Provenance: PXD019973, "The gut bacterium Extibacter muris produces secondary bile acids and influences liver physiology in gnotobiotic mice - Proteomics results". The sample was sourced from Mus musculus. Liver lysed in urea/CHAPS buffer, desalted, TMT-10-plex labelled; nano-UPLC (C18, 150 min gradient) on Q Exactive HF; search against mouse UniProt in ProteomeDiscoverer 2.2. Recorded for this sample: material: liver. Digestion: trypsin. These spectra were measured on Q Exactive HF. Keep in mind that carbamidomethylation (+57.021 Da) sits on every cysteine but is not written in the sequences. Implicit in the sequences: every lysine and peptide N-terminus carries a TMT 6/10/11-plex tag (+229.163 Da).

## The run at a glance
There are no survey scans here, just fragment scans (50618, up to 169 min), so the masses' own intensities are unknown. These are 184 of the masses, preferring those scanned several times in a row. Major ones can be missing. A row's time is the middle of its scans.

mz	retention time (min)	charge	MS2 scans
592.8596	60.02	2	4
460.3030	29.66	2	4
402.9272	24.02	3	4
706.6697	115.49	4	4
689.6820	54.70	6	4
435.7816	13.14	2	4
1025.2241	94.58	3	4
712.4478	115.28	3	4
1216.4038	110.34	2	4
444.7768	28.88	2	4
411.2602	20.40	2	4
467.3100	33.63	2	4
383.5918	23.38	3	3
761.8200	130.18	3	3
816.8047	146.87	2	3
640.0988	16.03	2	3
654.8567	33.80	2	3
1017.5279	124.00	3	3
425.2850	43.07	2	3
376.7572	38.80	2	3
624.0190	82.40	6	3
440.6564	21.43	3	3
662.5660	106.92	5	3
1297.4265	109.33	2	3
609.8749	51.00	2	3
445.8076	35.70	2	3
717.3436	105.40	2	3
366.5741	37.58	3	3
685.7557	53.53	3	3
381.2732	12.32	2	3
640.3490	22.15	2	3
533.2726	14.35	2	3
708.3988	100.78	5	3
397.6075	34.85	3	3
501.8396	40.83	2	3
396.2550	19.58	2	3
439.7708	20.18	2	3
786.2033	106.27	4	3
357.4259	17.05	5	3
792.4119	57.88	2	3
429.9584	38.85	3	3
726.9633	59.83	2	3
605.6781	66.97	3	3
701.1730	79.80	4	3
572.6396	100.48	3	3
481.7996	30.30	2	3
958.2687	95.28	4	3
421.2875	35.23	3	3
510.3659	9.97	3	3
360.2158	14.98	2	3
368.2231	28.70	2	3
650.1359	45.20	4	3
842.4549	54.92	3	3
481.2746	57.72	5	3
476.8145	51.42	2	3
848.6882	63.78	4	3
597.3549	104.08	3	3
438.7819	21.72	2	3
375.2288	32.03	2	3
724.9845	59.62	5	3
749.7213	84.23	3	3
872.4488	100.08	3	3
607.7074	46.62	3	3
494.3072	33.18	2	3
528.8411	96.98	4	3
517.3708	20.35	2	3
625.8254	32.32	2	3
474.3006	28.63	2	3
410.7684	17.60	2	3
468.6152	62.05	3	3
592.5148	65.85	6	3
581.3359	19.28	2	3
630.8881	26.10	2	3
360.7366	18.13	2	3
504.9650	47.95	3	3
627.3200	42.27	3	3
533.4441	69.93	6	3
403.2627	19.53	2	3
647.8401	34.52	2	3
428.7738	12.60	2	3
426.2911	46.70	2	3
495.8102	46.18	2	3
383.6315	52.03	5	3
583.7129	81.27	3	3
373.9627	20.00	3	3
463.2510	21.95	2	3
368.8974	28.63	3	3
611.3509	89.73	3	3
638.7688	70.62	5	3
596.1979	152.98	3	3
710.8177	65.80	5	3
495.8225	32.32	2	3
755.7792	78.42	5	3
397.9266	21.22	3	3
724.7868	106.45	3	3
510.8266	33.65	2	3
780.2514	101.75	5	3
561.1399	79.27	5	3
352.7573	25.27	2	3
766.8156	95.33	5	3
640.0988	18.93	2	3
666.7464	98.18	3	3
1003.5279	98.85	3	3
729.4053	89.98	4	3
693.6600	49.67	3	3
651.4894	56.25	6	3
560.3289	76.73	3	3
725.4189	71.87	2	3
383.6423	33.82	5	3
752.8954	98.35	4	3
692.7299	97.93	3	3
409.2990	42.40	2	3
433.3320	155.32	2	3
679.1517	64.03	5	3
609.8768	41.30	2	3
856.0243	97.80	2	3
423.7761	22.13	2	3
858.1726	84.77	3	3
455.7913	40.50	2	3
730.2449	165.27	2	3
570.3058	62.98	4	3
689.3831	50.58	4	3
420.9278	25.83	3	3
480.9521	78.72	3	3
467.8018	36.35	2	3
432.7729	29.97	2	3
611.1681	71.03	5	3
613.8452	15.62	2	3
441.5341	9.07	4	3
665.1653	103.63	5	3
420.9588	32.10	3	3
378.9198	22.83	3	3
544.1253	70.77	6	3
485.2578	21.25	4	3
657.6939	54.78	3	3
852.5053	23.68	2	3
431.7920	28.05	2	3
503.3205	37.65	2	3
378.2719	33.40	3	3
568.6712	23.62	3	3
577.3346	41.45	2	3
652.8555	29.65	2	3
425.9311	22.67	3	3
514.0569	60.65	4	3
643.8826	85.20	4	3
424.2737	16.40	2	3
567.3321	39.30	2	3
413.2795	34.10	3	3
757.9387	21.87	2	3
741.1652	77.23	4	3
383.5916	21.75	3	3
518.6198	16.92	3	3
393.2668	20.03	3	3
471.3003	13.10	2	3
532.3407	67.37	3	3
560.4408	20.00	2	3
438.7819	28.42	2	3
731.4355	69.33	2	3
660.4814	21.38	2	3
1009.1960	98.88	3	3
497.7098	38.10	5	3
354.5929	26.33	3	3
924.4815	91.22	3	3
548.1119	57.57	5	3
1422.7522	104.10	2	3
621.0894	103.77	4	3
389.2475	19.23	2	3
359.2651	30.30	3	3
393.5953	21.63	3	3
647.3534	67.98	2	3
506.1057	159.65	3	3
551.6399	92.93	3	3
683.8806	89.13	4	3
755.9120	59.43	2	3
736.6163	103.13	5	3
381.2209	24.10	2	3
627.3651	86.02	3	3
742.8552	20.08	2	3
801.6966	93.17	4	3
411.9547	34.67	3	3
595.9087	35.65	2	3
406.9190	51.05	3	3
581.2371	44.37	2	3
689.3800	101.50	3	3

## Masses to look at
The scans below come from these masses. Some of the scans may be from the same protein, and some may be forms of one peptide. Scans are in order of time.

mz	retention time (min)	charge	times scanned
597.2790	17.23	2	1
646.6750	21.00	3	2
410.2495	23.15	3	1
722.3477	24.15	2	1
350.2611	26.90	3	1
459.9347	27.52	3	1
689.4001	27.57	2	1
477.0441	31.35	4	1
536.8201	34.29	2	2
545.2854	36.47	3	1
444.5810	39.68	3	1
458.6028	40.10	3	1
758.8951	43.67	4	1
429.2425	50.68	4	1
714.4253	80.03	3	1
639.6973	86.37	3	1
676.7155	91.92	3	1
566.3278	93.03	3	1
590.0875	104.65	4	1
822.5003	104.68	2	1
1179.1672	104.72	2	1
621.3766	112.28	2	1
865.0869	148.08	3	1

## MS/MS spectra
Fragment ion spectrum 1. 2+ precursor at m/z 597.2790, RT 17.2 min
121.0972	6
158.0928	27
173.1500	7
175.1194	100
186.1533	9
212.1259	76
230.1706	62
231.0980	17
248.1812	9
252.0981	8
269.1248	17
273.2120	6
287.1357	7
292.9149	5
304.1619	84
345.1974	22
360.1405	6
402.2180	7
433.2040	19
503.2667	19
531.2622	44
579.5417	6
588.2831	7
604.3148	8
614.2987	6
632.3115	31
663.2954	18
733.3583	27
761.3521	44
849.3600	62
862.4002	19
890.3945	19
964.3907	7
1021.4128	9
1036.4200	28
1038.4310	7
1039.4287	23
Candidate peptides: {"DGETEEER": "firm"}
Protein: Glutathione S-transferase Mu 1 (Gstm1, P10649)
Ions assigned:
y1	175.12
y2	304.16
y3	433.20
y5	663.30
y7	849.36
b1	345.20
b2	402.22
b3	531.26
b4	632.31
b5	761.35
b6	890.39
y1-NH3	158.09
y2-NH3	287.14
b4-H2O	614.30
a3	503.27
a4	604.31
a5	733.36
a6	862.40
internal-ET	231.10
internal-ETE	360.14
cleaved tag	230.17

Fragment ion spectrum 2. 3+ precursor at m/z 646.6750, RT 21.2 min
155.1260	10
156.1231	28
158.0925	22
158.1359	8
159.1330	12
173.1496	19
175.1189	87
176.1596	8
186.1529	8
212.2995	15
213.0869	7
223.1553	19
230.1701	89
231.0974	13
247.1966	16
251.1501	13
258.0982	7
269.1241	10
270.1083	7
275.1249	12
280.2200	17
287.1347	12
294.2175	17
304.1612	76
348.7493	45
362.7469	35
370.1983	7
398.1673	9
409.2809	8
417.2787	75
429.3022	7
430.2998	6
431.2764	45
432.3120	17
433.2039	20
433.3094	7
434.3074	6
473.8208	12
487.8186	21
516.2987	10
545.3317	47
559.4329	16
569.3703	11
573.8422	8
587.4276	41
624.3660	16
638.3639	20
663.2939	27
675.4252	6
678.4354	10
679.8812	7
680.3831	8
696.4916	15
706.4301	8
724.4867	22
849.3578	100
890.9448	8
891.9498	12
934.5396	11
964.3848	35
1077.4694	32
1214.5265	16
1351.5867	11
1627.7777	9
Relative to scan 1, the neutral mass is about 744.46 Da heavier. Recurring here: scan 1's y1, y2, y3, y5 and y7.
Candidate peptides: {"KHHLDGETEEER": "firm"}
Protein: Glutathione S-transferase Mu 1 (Gstm1, P10649)
Ions assigned:
y1	175.12
y2	304.16
y3	433.20
y5	663.29
y7	849.36
y8	964.38
y9	1077.47
y10	1214.53
y11	1351.59
b1	587.43
b1++	294.22
b2	724.49
b2++	362.75
b3++	431.28
b4++	487.82
b5++	545.33
b6++	573.84
b7++	638.36
y1-NH3	158.09
y2-NH3	287.13
b8-H2O++	679.88
a1	559.43
a2	696.49
internal-ET-H2O	213.09
internal-HL-CO	223.16
internal-ET	231.10
internal-HL	251.15
internal-HH	275.12
cleaved tag	230.17
b8-H2O++ isotope	680.38

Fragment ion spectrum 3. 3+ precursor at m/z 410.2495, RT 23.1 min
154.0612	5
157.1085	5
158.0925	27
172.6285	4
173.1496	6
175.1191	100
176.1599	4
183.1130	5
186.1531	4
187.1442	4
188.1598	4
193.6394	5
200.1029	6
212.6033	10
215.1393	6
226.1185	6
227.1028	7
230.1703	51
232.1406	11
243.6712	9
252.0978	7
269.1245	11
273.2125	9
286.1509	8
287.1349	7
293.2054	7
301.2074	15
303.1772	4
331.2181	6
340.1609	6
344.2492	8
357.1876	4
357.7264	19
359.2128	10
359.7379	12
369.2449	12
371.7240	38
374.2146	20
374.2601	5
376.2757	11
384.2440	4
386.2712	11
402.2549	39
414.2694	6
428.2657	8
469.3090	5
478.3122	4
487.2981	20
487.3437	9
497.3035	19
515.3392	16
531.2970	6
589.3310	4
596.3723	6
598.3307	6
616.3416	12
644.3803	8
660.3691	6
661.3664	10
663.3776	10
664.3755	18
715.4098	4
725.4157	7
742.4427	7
Candidate peptides: {"RQVEIAQR": "firm"}
Protein: Argininosuccinate synthase (Ass1, P16460)
Ions assigned:
y1	175.12
y2	303.18
y3	374.21
y4	487.30
y5	616.34
y6	715.41
b1	386.27
b1++	193.64
b4	742.44
b4++	371.72
b5++	428.27
y1-H2O	157.11
y1-NH3	158.09
y2-NH3	286.15
y3-NH3	357.19
y5-H2O	598.33
b2-NH3	497.30
b3-NH3	596.37
b4-NH3	725.42
internal-AQ	200.10
cleaved tag	230.17

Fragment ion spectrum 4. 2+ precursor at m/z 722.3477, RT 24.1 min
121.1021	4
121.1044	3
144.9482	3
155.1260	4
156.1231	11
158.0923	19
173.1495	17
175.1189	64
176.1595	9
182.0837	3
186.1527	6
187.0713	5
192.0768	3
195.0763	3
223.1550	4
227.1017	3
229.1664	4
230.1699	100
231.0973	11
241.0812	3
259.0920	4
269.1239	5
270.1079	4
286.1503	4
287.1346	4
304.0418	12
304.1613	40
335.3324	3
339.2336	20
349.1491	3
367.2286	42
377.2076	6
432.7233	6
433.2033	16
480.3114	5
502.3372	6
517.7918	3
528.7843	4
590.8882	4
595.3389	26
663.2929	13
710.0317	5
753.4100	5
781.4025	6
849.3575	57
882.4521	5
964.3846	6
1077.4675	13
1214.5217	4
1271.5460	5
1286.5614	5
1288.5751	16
Against scan 1, the neutral mass is about 250.14 Da heavier. Shared peaks include scan 1's y1, y2, y3, y5 and y7. Shifted by that mass: scan 1's b1 to 595.34 (b3 here), b3 to 781.40 (b5 here), b4 to 882.45 (b6 here).
Candidate peptides: {"HLDGETEEER": "firm"}
Protein: Glutathione S-transferase Mu 1 (Gstm1, P10649)
Ions assigned:
y1	175.12
y2	304.16
y3	433.20
y5	663.29
y7	849.36
y8	964.38
y9	1077.47
b1	367.23
b2	480.31
b3	595.34
b5	781.40
b6	882.45
y1-NH3	158.09
y2-H2O	286.15
y2-NH3	287.13
b6-H2O++	432.72
a1	339.23
a5	753.41
internal-GE	187.07
internal-ET	231.10
internal-EE-H2O	241.08
internal-EE	259.09
cleaved tag	230.17

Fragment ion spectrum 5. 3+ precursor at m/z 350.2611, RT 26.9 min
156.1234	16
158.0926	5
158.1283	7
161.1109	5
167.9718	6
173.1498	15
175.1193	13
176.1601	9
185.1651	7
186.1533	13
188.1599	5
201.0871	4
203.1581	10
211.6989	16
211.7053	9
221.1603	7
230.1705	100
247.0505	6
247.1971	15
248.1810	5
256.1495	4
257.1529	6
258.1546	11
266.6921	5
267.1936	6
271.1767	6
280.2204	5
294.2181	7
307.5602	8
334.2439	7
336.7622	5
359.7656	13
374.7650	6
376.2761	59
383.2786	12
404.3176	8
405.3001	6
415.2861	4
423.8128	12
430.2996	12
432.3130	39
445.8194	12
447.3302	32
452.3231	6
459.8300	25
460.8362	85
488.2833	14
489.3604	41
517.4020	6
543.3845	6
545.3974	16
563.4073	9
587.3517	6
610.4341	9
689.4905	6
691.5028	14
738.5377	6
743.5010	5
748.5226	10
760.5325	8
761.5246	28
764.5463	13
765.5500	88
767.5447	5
Candidate peptides: no reliable match

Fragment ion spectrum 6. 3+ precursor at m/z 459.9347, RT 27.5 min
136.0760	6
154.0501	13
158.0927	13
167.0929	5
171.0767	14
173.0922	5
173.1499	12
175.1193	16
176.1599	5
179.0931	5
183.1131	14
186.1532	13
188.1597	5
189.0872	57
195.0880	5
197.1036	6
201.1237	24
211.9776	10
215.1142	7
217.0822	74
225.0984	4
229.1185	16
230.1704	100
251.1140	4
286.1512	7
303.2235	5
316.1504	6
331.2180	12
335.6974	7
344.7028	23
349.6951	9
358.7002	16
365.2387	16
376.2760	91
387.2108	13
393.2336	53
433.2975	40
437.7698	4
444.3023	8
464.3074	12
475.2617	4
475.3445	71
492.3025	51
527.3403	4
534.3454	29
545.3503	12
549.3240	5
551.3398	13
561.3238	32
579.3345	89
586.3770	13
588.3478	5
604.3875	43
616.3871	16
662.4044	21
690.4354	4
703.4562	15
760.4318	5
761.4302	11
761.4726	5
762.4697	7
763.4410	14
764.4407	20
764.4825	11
Candidate peptides: {"YVSHGATGK": "firm"}
Protein: Argininosuccinate synthase (Ass1, P16460)
Ions assigned:
y1	376.28
y2	433.30
y3	534.35
y5	662.40
b1	393.23
b2	492.30
b3	579.33
b4++	358.70
b5++	387.21
b3-H2O	561.32
b4-H2O++	349.70
a1	365.24
a2	464.31
a3	551.34
immonium Y	136.08
cleaved tag	230.17

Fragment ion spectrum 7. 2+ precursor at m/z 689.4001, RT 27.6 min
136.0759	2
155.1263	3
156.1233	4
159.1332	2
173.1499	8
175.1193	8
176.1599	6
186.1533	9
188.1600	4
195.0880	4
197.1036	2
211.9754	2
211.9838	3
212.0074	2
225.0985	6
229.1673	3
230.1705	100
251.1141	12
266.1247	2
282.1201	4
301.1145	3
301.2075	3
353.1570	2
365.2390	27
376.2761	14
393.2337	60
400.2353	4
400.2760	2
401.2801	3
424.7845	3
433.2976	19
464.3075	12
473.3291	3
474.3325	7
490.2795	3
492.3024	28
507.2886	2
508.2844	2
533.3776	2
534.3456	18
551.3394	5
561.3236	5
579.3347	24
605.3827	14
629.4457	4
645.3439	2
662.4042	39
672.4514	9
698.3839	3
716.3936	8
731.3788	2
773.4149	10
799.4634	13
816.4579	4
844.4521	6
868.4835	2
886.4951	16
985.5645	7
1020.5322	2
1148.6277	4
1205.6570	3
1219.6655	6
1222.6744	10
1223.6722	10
Same neutral mass as scan 6, at another charge and at about the same time. Recurring here: scan 6's b1, b2, b3, y1, y2, y3 and y5.
Candidate peptides: {"YVSHGATGK": "firm"}
Protein: Argininosuccinate synthase (Ass1, P16460)
Ions assigned:
y1	376.28
y2	433.30
y3	534.35
y4	605.38
y5	662.40
y6	799.46
y6++	400.24
y7	886.50
y8	985.56
b1	393.23
b2	492.30
b3	579.33
b4	716.39
b5	773.41
b6	844.45
y7-H2O	868.48
b3-H2O	561.32
b4-H2O	698.38
a1	365.24
a2	464.31
a3	551.34
a6	816.46
internal-HG	195.09
internal-SH-CO	197.10
internal-SH	225.10
internal-HGA	266.12
internal-SHG	282.12
internal-SHGA	353.16
immonium Y	136.08
cleaved tag	230.17

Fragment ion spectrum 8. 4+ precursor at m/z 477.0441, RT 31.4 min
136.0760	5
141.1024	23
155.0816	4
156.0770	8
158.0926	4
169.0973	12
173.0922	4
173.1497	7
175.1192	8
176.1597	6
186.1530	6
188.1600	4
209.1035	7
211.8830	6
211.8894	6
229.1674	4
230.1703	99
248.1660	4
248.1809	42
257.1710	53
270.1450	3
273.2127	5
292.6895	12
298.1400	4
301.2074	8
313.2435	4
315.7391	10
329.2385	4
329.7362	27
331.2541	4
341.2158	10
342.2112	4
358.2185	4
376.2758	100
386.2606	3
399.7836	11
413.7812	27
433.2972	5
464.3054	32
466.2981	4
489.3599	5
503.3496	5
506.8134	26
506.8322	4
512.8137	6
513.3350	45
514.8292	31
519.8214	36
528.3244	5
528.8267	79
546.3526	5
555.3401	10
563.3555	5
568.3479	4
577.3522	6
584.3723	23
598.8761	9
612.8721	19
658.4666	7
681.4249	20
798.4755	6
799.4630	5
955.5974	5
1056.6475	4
Candidate peptides: {"AKPAETPAPAHK": "firm"}
Protein: Dihydrolipoyllysine-residue succinyltransferase component of 2-oxoglutarate dehydrogenase complex, mitochondrial (Dlst, Q9D2G2)
Ions assigned:
y1	376.28
y2	513.34
y2++	257.17
y3	584.37
y3++	292.69
y4	681.42
y4++	341.22
b1	301.21
b2	658.47
b2++	329.74
b4++	413.78
b5	955.60
b6	1056.65
b6++	528.83
b7++	577.35
b8++	612.87
b6-H2O++	519.82
b7-H2O++	568.35
a1	273.21
internal-PA-CO	141.10
internal-PA	169.10
internal-AH	209.10
internal-TPA	270.15
internal-PAE	298.14
cleaved tag	230.17

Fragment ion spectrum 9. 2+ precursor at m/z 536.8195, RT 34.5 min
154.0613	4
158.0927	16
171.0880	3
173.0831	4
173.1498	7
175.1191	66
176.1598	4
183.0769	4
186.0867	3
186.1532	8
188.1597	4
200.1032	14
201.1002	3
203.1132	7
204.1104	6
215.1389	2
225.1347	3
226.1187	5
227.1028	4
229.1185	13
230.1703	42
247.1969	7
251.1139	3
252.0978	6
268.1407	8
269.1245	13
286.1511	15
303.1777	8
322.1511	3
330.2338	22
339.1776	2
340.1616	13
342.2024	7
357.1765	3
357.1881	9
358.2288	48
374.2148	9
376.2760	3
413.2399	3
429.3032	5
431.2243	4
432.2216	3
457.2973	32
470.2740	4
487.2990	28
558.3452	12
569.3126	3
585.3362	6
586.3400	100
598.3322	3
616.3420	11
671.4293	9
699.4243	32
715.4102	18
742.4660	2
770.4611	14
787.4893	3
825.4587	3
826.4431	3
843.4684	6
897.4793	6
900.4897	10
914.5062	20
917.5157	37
Relative to scan 3, this peptide measures about 156.10 Da lighter. Recurring here: scan 3's y1, y2, y3, y4, y5 and y6. Shifted by that mass: that scan's b4 to 586.34 (b3 here).
Candidate peptides: {"QVEIAQR": "firm"}
Protein: Argininosuccinate synthase (Ass1, P16460)
Ions assigned:
y1	175.12
y2	303.18
y3	374.21
y4	487.30
y5	616.34
y6	715.41
b1	358.23
b2	457.30
b3	586.34
b4	699.42
b5	770.46
y1-NH3	158.09
y2-NH3	286.15
y3-NH3	357.19
y4-NH3	470.27
y5-H2O	598.33
b3-NH3	569.31
a1	330.23
a2	429.30
a3	558.35
a4	671.43
a5	742.47
internal-AQ	200.10
internal-VE	229.12
internal-VEI	342.20
internal-VEIA	413.24
cleaved tag	230.17

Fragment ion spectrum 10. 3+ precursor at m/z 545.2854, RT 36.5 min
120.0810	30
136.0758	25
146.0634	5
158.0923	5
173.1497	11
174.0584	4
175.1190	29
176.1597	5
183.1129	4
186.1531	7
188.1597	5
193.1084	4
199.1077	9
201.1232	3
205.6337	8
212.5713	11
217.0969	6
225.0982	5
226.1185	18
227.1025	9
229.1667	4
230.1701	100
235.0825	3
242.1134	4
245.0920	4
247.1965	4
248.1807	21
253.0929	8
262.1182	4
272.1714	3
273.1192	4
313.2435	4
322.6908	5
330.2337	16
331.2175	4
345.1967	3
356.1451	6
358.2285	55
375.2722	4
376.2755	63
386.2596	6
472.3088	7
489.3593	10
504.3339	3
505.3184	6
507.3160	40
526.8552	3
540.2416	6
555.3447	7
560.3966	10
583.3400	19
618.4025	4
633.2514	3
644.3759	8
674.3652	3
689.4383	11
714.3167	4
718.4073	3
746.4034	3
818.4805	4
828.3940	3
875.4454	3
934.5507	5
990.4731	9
Candidate peptides: {"QPQYEDHMK": "firm"}
Protein: Cytochrome P450 2A12 (Cyp2a12, P56593)
Ions assigned:
y1	376.28
y2	507.32
y3	644.38
y3++	322.69
b1	358.23
b3	583.34
b4	746.40
b5	875.45
b6	990.47
a1	330.23
a3	555.34
a4	718.41
internal-PQYED	633.25
immonium Y	136.08
cleaved tag	230.17

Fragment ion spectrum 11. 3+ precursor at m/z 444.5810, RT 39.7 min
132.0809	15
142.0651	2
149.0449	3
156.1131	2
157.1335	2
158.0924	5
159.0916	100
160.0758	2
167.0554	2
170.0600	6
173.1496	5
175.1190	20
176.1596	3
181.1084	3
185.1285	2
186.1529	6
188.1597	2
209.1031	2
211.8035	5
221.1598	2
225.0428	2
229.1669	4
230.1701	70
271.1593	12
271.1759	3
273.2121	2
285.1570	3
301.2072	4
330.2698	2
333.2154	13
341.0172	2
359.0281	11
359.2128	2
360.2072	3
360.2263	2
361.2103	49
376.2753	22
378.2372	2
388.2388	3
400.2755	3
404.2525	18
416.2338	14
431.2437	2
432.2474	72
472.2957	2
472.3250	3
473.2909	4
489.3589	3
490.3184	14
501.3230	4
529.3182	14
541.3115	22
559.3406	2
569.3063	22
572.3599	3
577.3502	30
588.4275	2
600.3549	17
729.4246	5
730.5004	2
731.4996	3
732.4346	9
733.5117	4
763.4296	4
Candidate peptides: {"MAHWSNK": "firm"}
Protein: Glutathione S-transferase Mu 1 (Gstm1, P10649)
Ions assigned:
y1	376.28
y2	490.32
y3	577.35
y4	763.43
b1	361.21
b2	432.25
b3	569.31
b3++	285.16
y2-NH3	473.29
y3-H2O	559.34
a1	333.22
a2	404.25
a3	541.31
internal-AH-CO	181.11
internal-AH	209.10
immonium W	159.09
cleaved tag	230.17

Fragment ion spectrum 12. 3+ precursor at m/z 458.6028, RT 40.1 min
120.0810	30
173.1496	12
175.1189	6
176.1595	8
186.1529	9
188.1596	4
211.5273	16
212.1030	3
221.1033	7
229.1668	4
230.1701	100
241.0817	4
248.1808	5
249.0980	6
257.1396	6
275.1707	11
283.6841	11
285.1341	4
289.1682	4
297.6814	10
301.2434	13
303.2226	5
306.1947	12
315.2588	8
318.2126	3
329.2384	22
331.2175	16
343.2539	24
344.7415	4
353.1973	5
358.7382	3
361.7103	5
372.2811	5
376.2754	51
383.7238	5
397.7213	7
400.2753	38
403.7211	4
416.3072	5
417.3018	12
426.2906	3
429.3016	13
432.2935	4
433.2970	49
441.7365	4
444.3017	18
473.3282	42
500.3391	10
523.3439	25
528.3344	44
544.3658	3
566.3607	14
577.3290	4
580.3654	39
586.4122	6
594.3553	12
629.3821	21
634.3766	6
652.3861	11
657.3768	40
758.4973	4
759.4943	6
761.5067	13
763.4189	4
Candidate peptides: {"VAQEHFGK": "firm"}
Protein: Serotransferrin (Tf, Q921I1) (or a close relative)
Ions assigned:
y1	376.28
y2	433.30
y3	580.37
b1	329.24
b2	400.28
b3	528.33
b4	657.38
b5++	397.72
a1	301.24
a2	372.28
a3	500.34
a4	629.38
immonium F	120.08
cleaved tag	230.17

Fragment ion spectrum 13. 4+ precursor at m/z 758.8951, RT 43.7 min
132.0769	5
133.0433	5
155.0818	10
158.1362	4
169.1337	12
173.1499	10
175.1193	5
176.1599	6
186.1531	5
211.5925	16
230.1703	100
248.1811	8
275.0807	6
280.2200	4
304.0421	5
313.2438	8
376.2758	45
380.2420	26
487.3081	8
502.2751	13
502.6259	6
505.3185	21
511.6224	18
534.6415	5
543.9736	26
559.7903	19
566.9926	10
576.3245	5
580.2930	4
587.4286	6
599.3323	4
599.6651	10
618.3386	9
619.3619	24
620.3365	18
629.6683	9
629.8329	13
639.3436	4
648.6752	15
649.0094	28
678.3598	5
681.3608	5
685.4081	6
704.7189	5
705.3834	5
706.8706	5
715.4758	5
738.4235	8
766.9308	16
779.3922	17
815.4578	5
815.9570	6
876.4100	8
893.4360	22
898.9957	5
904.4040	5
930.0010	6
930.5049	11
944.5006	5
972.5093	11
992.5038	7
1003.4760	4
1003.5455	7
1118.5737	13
Candidate peptides: {"KGDEDDKGPPCGPVNCNEK": "firm"}
Protein: Proteasome activator complex subunit 1 (Psme1, P97371)
Ions assigned:
y1	376.28
y2	505.32
y3	619.36
y4	779.39
y5	893.44
y6	992.50
b1	587.43
b3++	380.24
b5	1003.55
b5++	502.28
b6	1118.57
b6++	559.79
b7++	738.42
b8++	766.93
b8+++	511.62
b9++	815.46
b9+++	543.97
b10+++	576.32
b11+++	629.67
b12++	972.51
b12+++	648.68
y2-H2O	487.31
y5-NH3	876.41
internal-GP	155.08
internal-NC	275.08
immonium C(cam)	133.04
cleaved tag	230.17
b12+++ isotope	649.01
b9++ isotope	815.96

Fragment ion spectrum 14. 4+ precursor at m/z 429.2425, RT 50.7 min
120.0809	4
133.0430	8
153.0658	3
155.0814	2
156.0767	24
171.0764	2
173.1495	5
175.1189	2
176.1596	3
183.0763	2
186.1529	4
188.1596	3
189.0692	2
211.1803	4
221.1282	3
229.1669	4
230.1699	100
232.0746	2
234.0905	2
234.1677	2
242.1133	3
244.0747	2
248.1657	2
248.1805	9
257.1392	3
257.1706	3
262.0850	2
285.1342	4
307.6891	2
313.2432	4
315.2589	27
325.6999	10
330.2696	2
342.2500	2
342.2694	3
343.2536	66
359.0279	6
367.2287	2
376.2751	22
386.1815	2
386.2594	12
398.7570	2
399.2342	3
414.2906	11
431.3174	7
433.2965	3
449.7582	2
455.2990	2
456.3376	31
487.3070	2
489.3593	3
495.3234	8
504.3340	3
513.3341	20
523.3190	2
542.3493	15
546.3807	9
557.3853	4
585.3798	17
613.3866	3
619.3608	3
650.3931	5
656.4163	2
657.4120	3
Candidate peptides: {"LLEACTFHKH": "firm"}
Protein: Serotransferrin (Tf, Q921I1)
Ions assigned:
y1	156.08
y2	513.33
y2++	257.17
y3	650.39
y3++	325.70
y4++	399.23
y5++	449.76
b1	343.25
b2	456.34
b3	585.38
b4	656.42
y2-H2O	495.32
a1	315.26
a3	557.39
internal-AC	232.07
internal-CT-CO	234.09
internal-CT-H2O	244.07
internal-FH-CO	257.14
internal-CT	262.09
internal-FH	285.13
internal-TFH	386.18
immonium F	120.08
immonium C(cam)	133.04
cleaved tag	230.17

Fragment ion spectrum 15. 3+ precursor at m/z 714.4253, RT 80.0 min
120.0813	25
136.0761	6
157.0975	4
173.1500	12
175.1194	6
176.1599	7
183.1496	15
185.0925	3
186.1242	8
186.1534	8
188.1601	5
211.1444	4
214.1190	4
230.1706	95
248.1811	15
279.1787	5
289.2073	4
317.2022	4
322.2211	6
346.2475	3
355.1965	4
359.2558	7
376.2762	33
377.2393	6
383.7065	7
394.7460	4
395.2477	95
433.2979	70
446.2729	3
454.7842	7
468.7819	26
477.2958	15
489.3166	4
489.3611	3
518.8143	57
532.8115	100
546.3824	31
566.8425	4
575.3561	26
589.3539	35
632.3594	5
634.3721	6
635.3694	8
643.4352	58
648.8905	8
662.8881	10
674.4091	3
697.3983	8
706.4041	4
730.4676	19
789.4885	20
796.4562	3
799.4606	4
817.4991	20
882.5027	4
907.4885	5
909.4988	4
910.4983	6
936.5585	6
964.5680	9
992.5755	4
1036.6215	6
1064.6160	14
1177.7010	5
Candidate peptides: {"SKDFQLFSSPLGK": "firm"}
Protein: Serotransferrin (Tf, Q921I1)
Ions assigned:
y1	376.28
y2	433.30
y3	546.38
y4	643.44
y4++	322.22
y5	730.47
y6	817.50
y7	964.57
b1	317.20
b3	789.49
b3++	395.25
b4	936.56
b4++	468.78
b5	1064.62
b5++	532.81
b6	1177.70
b6++	589.35
b7++	662.89
b8++	706.40
b8-H2O++	697.40
a1	289.21
a5	1036.62
internal-SP-CO	157.10
internal-PL-CO	183.15
internal-SP	185.09
internal-PL	211.14
internal-SPLG	355.20
immonium F	120.08
cleaved tag	230.17

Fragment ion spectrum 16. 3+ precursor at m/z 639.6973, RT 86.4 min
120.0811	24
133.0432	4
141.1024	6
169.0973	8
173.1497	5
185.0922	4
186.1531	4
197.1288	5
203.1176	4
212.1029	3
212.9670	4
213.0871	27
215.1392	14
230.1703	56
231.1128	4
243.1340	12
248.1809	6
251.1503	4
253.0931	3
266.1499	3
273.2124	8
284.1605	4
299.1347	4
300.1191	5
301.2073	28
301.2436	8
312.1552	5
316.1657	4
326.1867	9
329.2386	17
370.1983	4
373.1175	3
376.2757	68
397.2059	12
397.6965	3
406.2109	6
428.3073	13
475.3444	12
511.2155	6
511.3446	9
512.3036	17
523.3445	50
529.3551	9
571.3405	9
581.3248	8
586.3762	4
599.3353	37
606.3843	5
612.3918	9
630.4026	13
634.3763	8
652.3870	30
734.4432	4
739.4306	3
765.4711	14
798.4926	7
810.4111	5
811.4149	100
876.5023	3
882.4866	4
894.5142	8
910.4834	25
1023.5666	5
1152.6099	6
Candidate peptides: {"APNSPDVLEIEFK": "firm"}
Protein: Argininosuccinate synthase (Ass1, P16460)
Ions assigned:
y1	376.28
y2	523.34
y3	652.39
y4	765.47
y5	894.51
b1	301.21
b3	512.30
b4	599.34
b6	811.41
b7	910.48
b8	1023.57
b9	1152.61
y3-H2O	634.38
y5-H2O	876.50
b4-H2O	581.32
a1	273.21
a4	571.34
a7	882.49
internal-SP	185.09
internal-PN	212.10
internal-PD	213.09
internal-LE-CO	215.14
internal-LE	243.13
internal-PNS	299.13
internal-SPD	300.12
internal-PDV	312.16
internal-PNSPD	511.22
immonium F	120.08
cleaved tag	230.17

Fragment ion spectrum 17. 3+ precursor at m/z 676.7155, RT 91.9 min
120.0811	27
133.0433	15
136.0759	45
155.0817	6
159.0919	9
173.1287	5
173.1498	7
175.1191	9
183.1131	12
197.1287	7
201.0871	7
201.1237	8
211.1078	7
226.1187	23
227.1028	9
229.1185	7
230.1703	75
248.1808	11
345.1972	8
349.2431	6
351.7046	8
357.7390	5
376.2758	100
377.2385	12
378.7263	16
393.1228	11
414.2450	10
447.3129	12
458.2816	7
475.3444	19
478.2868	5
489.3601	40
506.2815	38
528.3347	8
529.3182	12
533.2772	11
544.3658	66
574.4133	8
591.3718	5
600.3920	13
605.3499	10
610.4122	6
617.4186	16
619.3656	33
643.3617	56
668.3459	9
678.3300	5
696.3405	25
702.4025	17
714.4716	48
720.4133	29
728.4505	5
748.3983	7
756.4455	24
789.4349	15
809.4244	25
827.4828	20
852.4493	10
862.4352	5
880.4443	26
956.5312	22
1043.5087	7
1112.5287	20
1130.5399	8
Candidate peptides: {"FELTCYSLAPQIK": "firm"}
Protein: Argininosuccinate synthase (Ass1, P16460)
Ions assigned:
y1	376.28
y2	489.36
y3	617.42
y4	714.47
y4++	357.74
b1	377.24
b2	506.28
b3	619.37
b4	720.41
b5	880.44
b6	1043.51
b7	1130.54
y3-NH3	600.39
b4-H2O	702.40
b5-H2O	862.44
b7-H2O	1112.53
a1	349.24
a2	478.29
a3	591.37
a5	852.45
internal-SL-CO	173.13
internal-SL-H2O	183.11
internal-SL	201.12
internal-PQ	226.12
immonium F	120.08
immonium C(cam)	133.04
immonium Y	136.08
cleaved tag	230.17

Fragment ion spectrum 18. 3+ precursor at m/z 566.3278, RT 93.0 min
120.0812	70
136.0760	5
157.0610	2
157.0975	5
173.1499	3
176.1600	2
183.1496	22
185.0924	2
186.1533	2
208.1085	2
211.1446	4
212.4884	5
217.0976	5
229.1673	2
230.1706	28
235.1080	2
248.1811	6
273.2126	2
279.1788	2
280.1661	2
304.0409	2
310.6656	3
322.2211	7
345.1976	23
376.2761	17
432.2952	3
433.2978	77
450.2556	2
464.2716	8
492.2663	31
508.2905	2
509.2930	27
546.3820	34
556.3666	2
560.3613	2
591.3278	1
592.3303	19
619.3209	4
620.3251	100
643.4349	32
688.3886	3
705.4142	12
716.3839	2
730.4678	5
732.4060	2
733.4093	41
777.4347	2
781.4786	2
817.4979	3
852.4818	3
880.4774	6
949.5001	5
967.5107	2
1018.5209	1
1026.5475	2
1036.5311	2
Relative to scan 15, the neutral mass is about 444.29 Da lighter. Recurring here: scan 15's y1, y2, y3, y4, y4++, y5 and y6. Moved by the same mass: scan 15's b3 to 345.20 (b1 here), b4 to 492.27 (b2 here), b5 to 620.33 (b3 here), b6 to 733.41 (b4 here).
Candidate peptides: {"DFQLFSSPLGK": "firm"}
Protein: Serotransferrin (Tf, Q921I1)
Ions assigned:
y1	376.28
y2	433.30
y3	546.38
y4	643.43
y4++	322.22
y5	730.47
y6	817.50
b1	345.20
b2	492.27
b3	620.33
b4	733.41
b5	880.48
b6	967.51
b4-NH3	716.38
b6-H2O	949.50
b7-H2O	1036.53
a2	464.27
a3	592.33
a4	705.41
a5	852.48
internal-SP-CO	157.10
internal-PL-CO	183.15
internal-SP	185.09
internal-PL	211.14
internal-FS-H2O	217.10
internal-FS	235.11
immonium F	120.08
cleaved tag	230.17

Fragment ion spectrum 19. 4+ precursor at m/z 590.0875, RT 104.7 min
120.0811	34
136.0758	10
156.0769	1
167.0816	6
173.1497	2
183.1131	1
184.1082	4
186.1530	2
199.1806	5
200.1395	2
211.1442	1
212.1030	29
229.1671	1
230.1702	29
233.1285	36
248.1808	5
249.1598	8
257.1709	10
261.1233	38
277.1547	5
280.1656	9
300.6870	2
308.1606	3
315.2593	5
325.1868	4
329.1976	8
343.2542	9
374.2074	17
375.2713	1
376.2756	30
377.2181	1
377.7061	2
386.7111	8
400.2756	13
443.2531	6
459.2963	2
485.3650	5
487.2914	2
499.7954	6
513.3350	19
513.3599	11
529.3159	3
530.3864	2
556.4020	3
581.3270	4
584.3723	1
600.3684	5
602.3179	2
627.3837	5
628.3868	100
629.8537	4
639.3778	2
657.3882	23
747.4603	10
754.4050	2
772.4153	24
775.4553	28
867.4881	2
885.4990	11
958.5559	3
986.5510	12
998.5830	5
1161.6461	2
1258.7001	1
Candidate peptides: {"LGLDFPNLPYLIDGSHK": "firm"}
Protein: Glutathione S-transferase Mu 1 (Gstm1, P10649) (or a close relative)
Ions assigned:
y1	376.28
y2	513.34
y2++	257.17
y3	600.37
y3++	300.69
y4	657.39
y4++	329.20
y5	772.42
y5++	386.71
y6	885.50
y6++	443.25
y7	998.58
y7++	499.80
y8	1161.65
y8++	581.33
y9	1258.70
y9++	629.85
b1	343.25
b2	400.28
b3	513.36
b4	628.39
b5	775.46
b7	986.55
y4-H2O	639.38
y5-H2O	754.41
y5-H2O++	377.71
y6-H2O	867.49
a1	315.26
a3	485.37
a5	747.46
a7	958.56
internal-PN-CO	184.11
internal-LP	211.14
internal-PN	212.10
internal-PY-CO	233.13
internal-YL-CO	249.16
internal-PY	261.12
internal-YL	277.15
internal-PNL	325.19
internal-LPY	374.21
internal-LPYL	487.29
internal-PYLID	602.32
immonium F	120.08
immonium Y	136.08
cleaved tag	230.17

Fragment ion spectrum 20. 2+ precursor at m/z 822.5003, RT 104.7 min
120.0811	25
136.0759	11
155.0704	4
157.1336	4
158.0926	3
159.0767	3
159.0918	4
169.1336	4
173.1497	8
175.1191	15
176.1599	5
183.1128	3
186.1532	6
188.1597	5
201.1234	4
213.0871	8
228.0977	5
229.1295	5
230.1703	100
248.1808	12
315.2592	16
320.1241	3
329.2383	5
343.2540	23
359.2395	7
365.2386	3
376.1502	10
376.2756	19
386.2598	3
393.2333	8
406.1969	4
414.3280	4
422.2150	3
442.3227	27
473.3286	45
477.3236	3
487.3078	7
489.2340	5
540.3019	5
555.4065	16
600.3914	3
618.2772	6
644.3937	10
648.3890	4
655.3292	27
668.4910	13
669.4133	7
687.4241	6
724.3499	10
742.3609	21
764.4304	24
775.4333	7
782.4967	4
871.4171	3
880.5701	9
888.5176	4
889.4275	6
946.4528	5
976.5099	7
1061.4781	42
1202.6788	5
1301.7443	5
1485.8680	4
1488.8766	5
Candidate peptides: {"IVILPDYLEIAR": "firm"}
Protein: Ubiquitin carboxyl-terminal hydrolase 5 (Usp5, P56399)
Ions assigned:
y1	175.12
y3	359.24
y6	764.43
y8	976.51
y10	1202.68
y11	1301.74
b1	343.25
b2	442.32
b3	555.41
b4	668.49
b6	880.57
y1-NH3	158.09
y2-NH3	229.13
a1	315.26
a2	414.33
internal-PDY	376.15
internal-YLE	406.20
internal-LPDY	489.23
internal-PDYLE	618.28
immonium Y	136.08
cleaved tag	230.17

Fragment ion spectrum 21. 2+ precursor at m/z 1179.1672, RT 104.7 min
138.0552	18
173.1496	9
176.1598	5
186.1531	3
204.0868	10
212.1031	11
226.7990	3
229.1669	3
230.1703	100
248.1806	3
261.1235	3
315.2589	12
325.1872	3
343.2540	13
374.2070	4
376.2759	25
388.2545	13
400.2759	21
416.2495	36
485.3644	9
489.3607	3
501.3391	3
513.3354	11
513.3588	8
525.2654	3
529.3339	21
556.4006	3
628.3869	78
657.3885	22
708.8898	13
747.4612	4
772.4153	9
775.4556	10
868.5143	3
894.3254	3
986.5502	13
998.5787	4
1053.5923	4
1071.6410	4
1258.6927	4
The same neutral mass as scan 19, in a different charge state and at about the same time. The peaks in common include that scan's b5, b7, y1, y2, y4, y5, y7 and y9.
Candidate peptides: {"LGLDFPNLPYLIDGSHK": "firm"}
Protein: Glutathione S-transferase Mu 1 (Gstm1, P10649) (or a close relative)
Ions assigned:
y1	376.28
y2	513.34
y4	657.39
y5	772.42
y7	998.58
y9	1258.69
b1	343.25
b2	400.28
b3	513.36
b4	628.39
b5	775.46
b7	986.55
a1	315.26
a3	485.36
a5	747.46
internal-PN	212.10
internal-PY	261.12
internal-PNL	325.19
internal-LPY	374.21
cleaved tag	230.17

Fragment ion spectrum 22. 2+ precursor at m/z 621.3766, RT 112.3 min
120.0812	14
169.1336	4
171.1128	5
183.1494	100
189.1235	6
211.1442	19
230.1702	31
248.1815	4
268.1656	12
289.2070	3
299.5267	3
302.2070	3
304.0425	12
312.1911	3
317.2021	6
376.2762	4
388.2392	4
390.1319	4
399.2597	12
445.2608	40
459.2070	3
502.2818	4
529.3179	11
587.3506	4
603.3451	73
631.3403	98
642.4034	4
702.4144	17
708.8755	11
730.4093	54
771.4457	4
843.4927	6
Candidate peptides: {"SAGWVIPIGL": "firm"}
Protein: Serotransferrin (Tf, Q921I1)
Ions assigned:
y2	189.12
y3	302.21
y4	399.26
b1	317.20
b2	388.24
b3	445.26
b4	631.34
b5	730.41
b6	843.49
y2-H2O	171.11
a1	289.21
a4	603.35
a5	702.41
internal-IP-CO	183.15
internal-IP	211.14
internal-PIG	268.17
cleaved tag	230.17

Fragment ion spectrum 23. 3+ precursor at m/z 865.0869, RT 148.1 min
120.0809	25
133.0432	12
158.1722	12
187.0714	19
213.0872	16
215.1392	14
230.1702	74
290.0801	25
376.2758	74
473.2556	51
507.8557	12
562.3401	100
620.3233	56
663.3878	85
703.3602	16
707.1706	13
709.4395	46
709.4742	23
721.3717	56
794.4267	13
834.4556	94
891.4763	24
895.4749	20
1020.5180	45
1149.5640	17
Candidate peptides: none found
A peptide near this m/z would explain some peaks: NEFTLGEECELETM[Oxidation]TGEK (3+), giving y1 376.28, b2 473.26, y3 562.34, b3 620.32, y4 663.39, b4 721.37, b5 834.46, b6 891.48, b7 1020.52, b8 1149.56

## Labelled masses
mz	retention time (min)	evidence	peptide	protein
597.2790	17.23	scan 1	DGETEEER	Gstm1
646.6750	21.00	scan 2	KHHLDGETEEER	Gstm1
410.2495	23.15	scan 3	RQVEIAQR	Ass1
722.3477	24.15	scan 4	HLDGETEEER	Gstm1
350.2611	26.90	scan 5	unknown	-
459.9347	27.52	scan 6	YVSHGATGK	Ass1
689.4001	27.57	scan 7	YVSHGATGK	Ass1
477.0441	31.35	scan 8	AKPAETPAPAHK	Dlst
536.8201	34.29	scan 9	QVEIAQR	Ass1
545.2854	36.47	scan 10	QPQYEDHMK	Cyp2a12
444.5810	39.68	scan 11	MAHWSNK	Gstm1
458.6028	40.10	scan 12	VAQEHFGK	Tf (or a close relative)
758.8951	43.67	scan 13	KGDEDDKGPPCGPVNCNEK	Psme1
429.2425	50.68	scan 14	LLEACTFHKH	Tf
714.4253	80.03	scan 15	SKDFQLFSSPLGK	Tf
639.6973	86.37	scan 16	APNSPDVLEIEFK	Ass1
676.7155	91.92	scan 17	FELTCYSLAPQIK	Ass1
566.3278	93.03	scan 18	DFQLFSSPLGK	Tf
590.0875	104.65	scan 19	LGLDFPNLPYLIDGSHK	Gstm1 (or a close relative)
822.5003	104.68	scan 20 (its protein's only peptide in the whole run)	IVILPDYLEIAR	Usp5 (rests on one peptide)
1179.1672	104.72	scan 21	LGLDFPNLPYLIDGSHK	Gstm1 (or a close relative)
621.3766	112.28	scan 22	SAGWVIPIGL	Tf
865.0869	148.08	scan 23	unknown	-

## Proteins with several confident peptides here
- Scans 1, 2, 4, 11, 19 and 21: 5 peptides of Glutathione S-transferase Mu 1 (Gstm1, P10649). These scans cover residues 53-69, 83-94 and 212-218 of its 218 residues. 1 of the peptides could also come from a close relative.
- Scans 3, 6, 7, 9, 16 and 17: 5 peptides of Argininosuccinate synthase (Ass1, P16460). These scans cover residues 101-108, 113-121, 128-140 and 216-228 of its 412 residues.
- Scans 12, 14, 15, 18 and 22: 5 peptides of Serotransferrin (Tf, Q921I1). These scans cover residues 144-153, 288-295, 298-310 and 688-697 of its 697 residues. 1 of the peptides could also come from a close relative.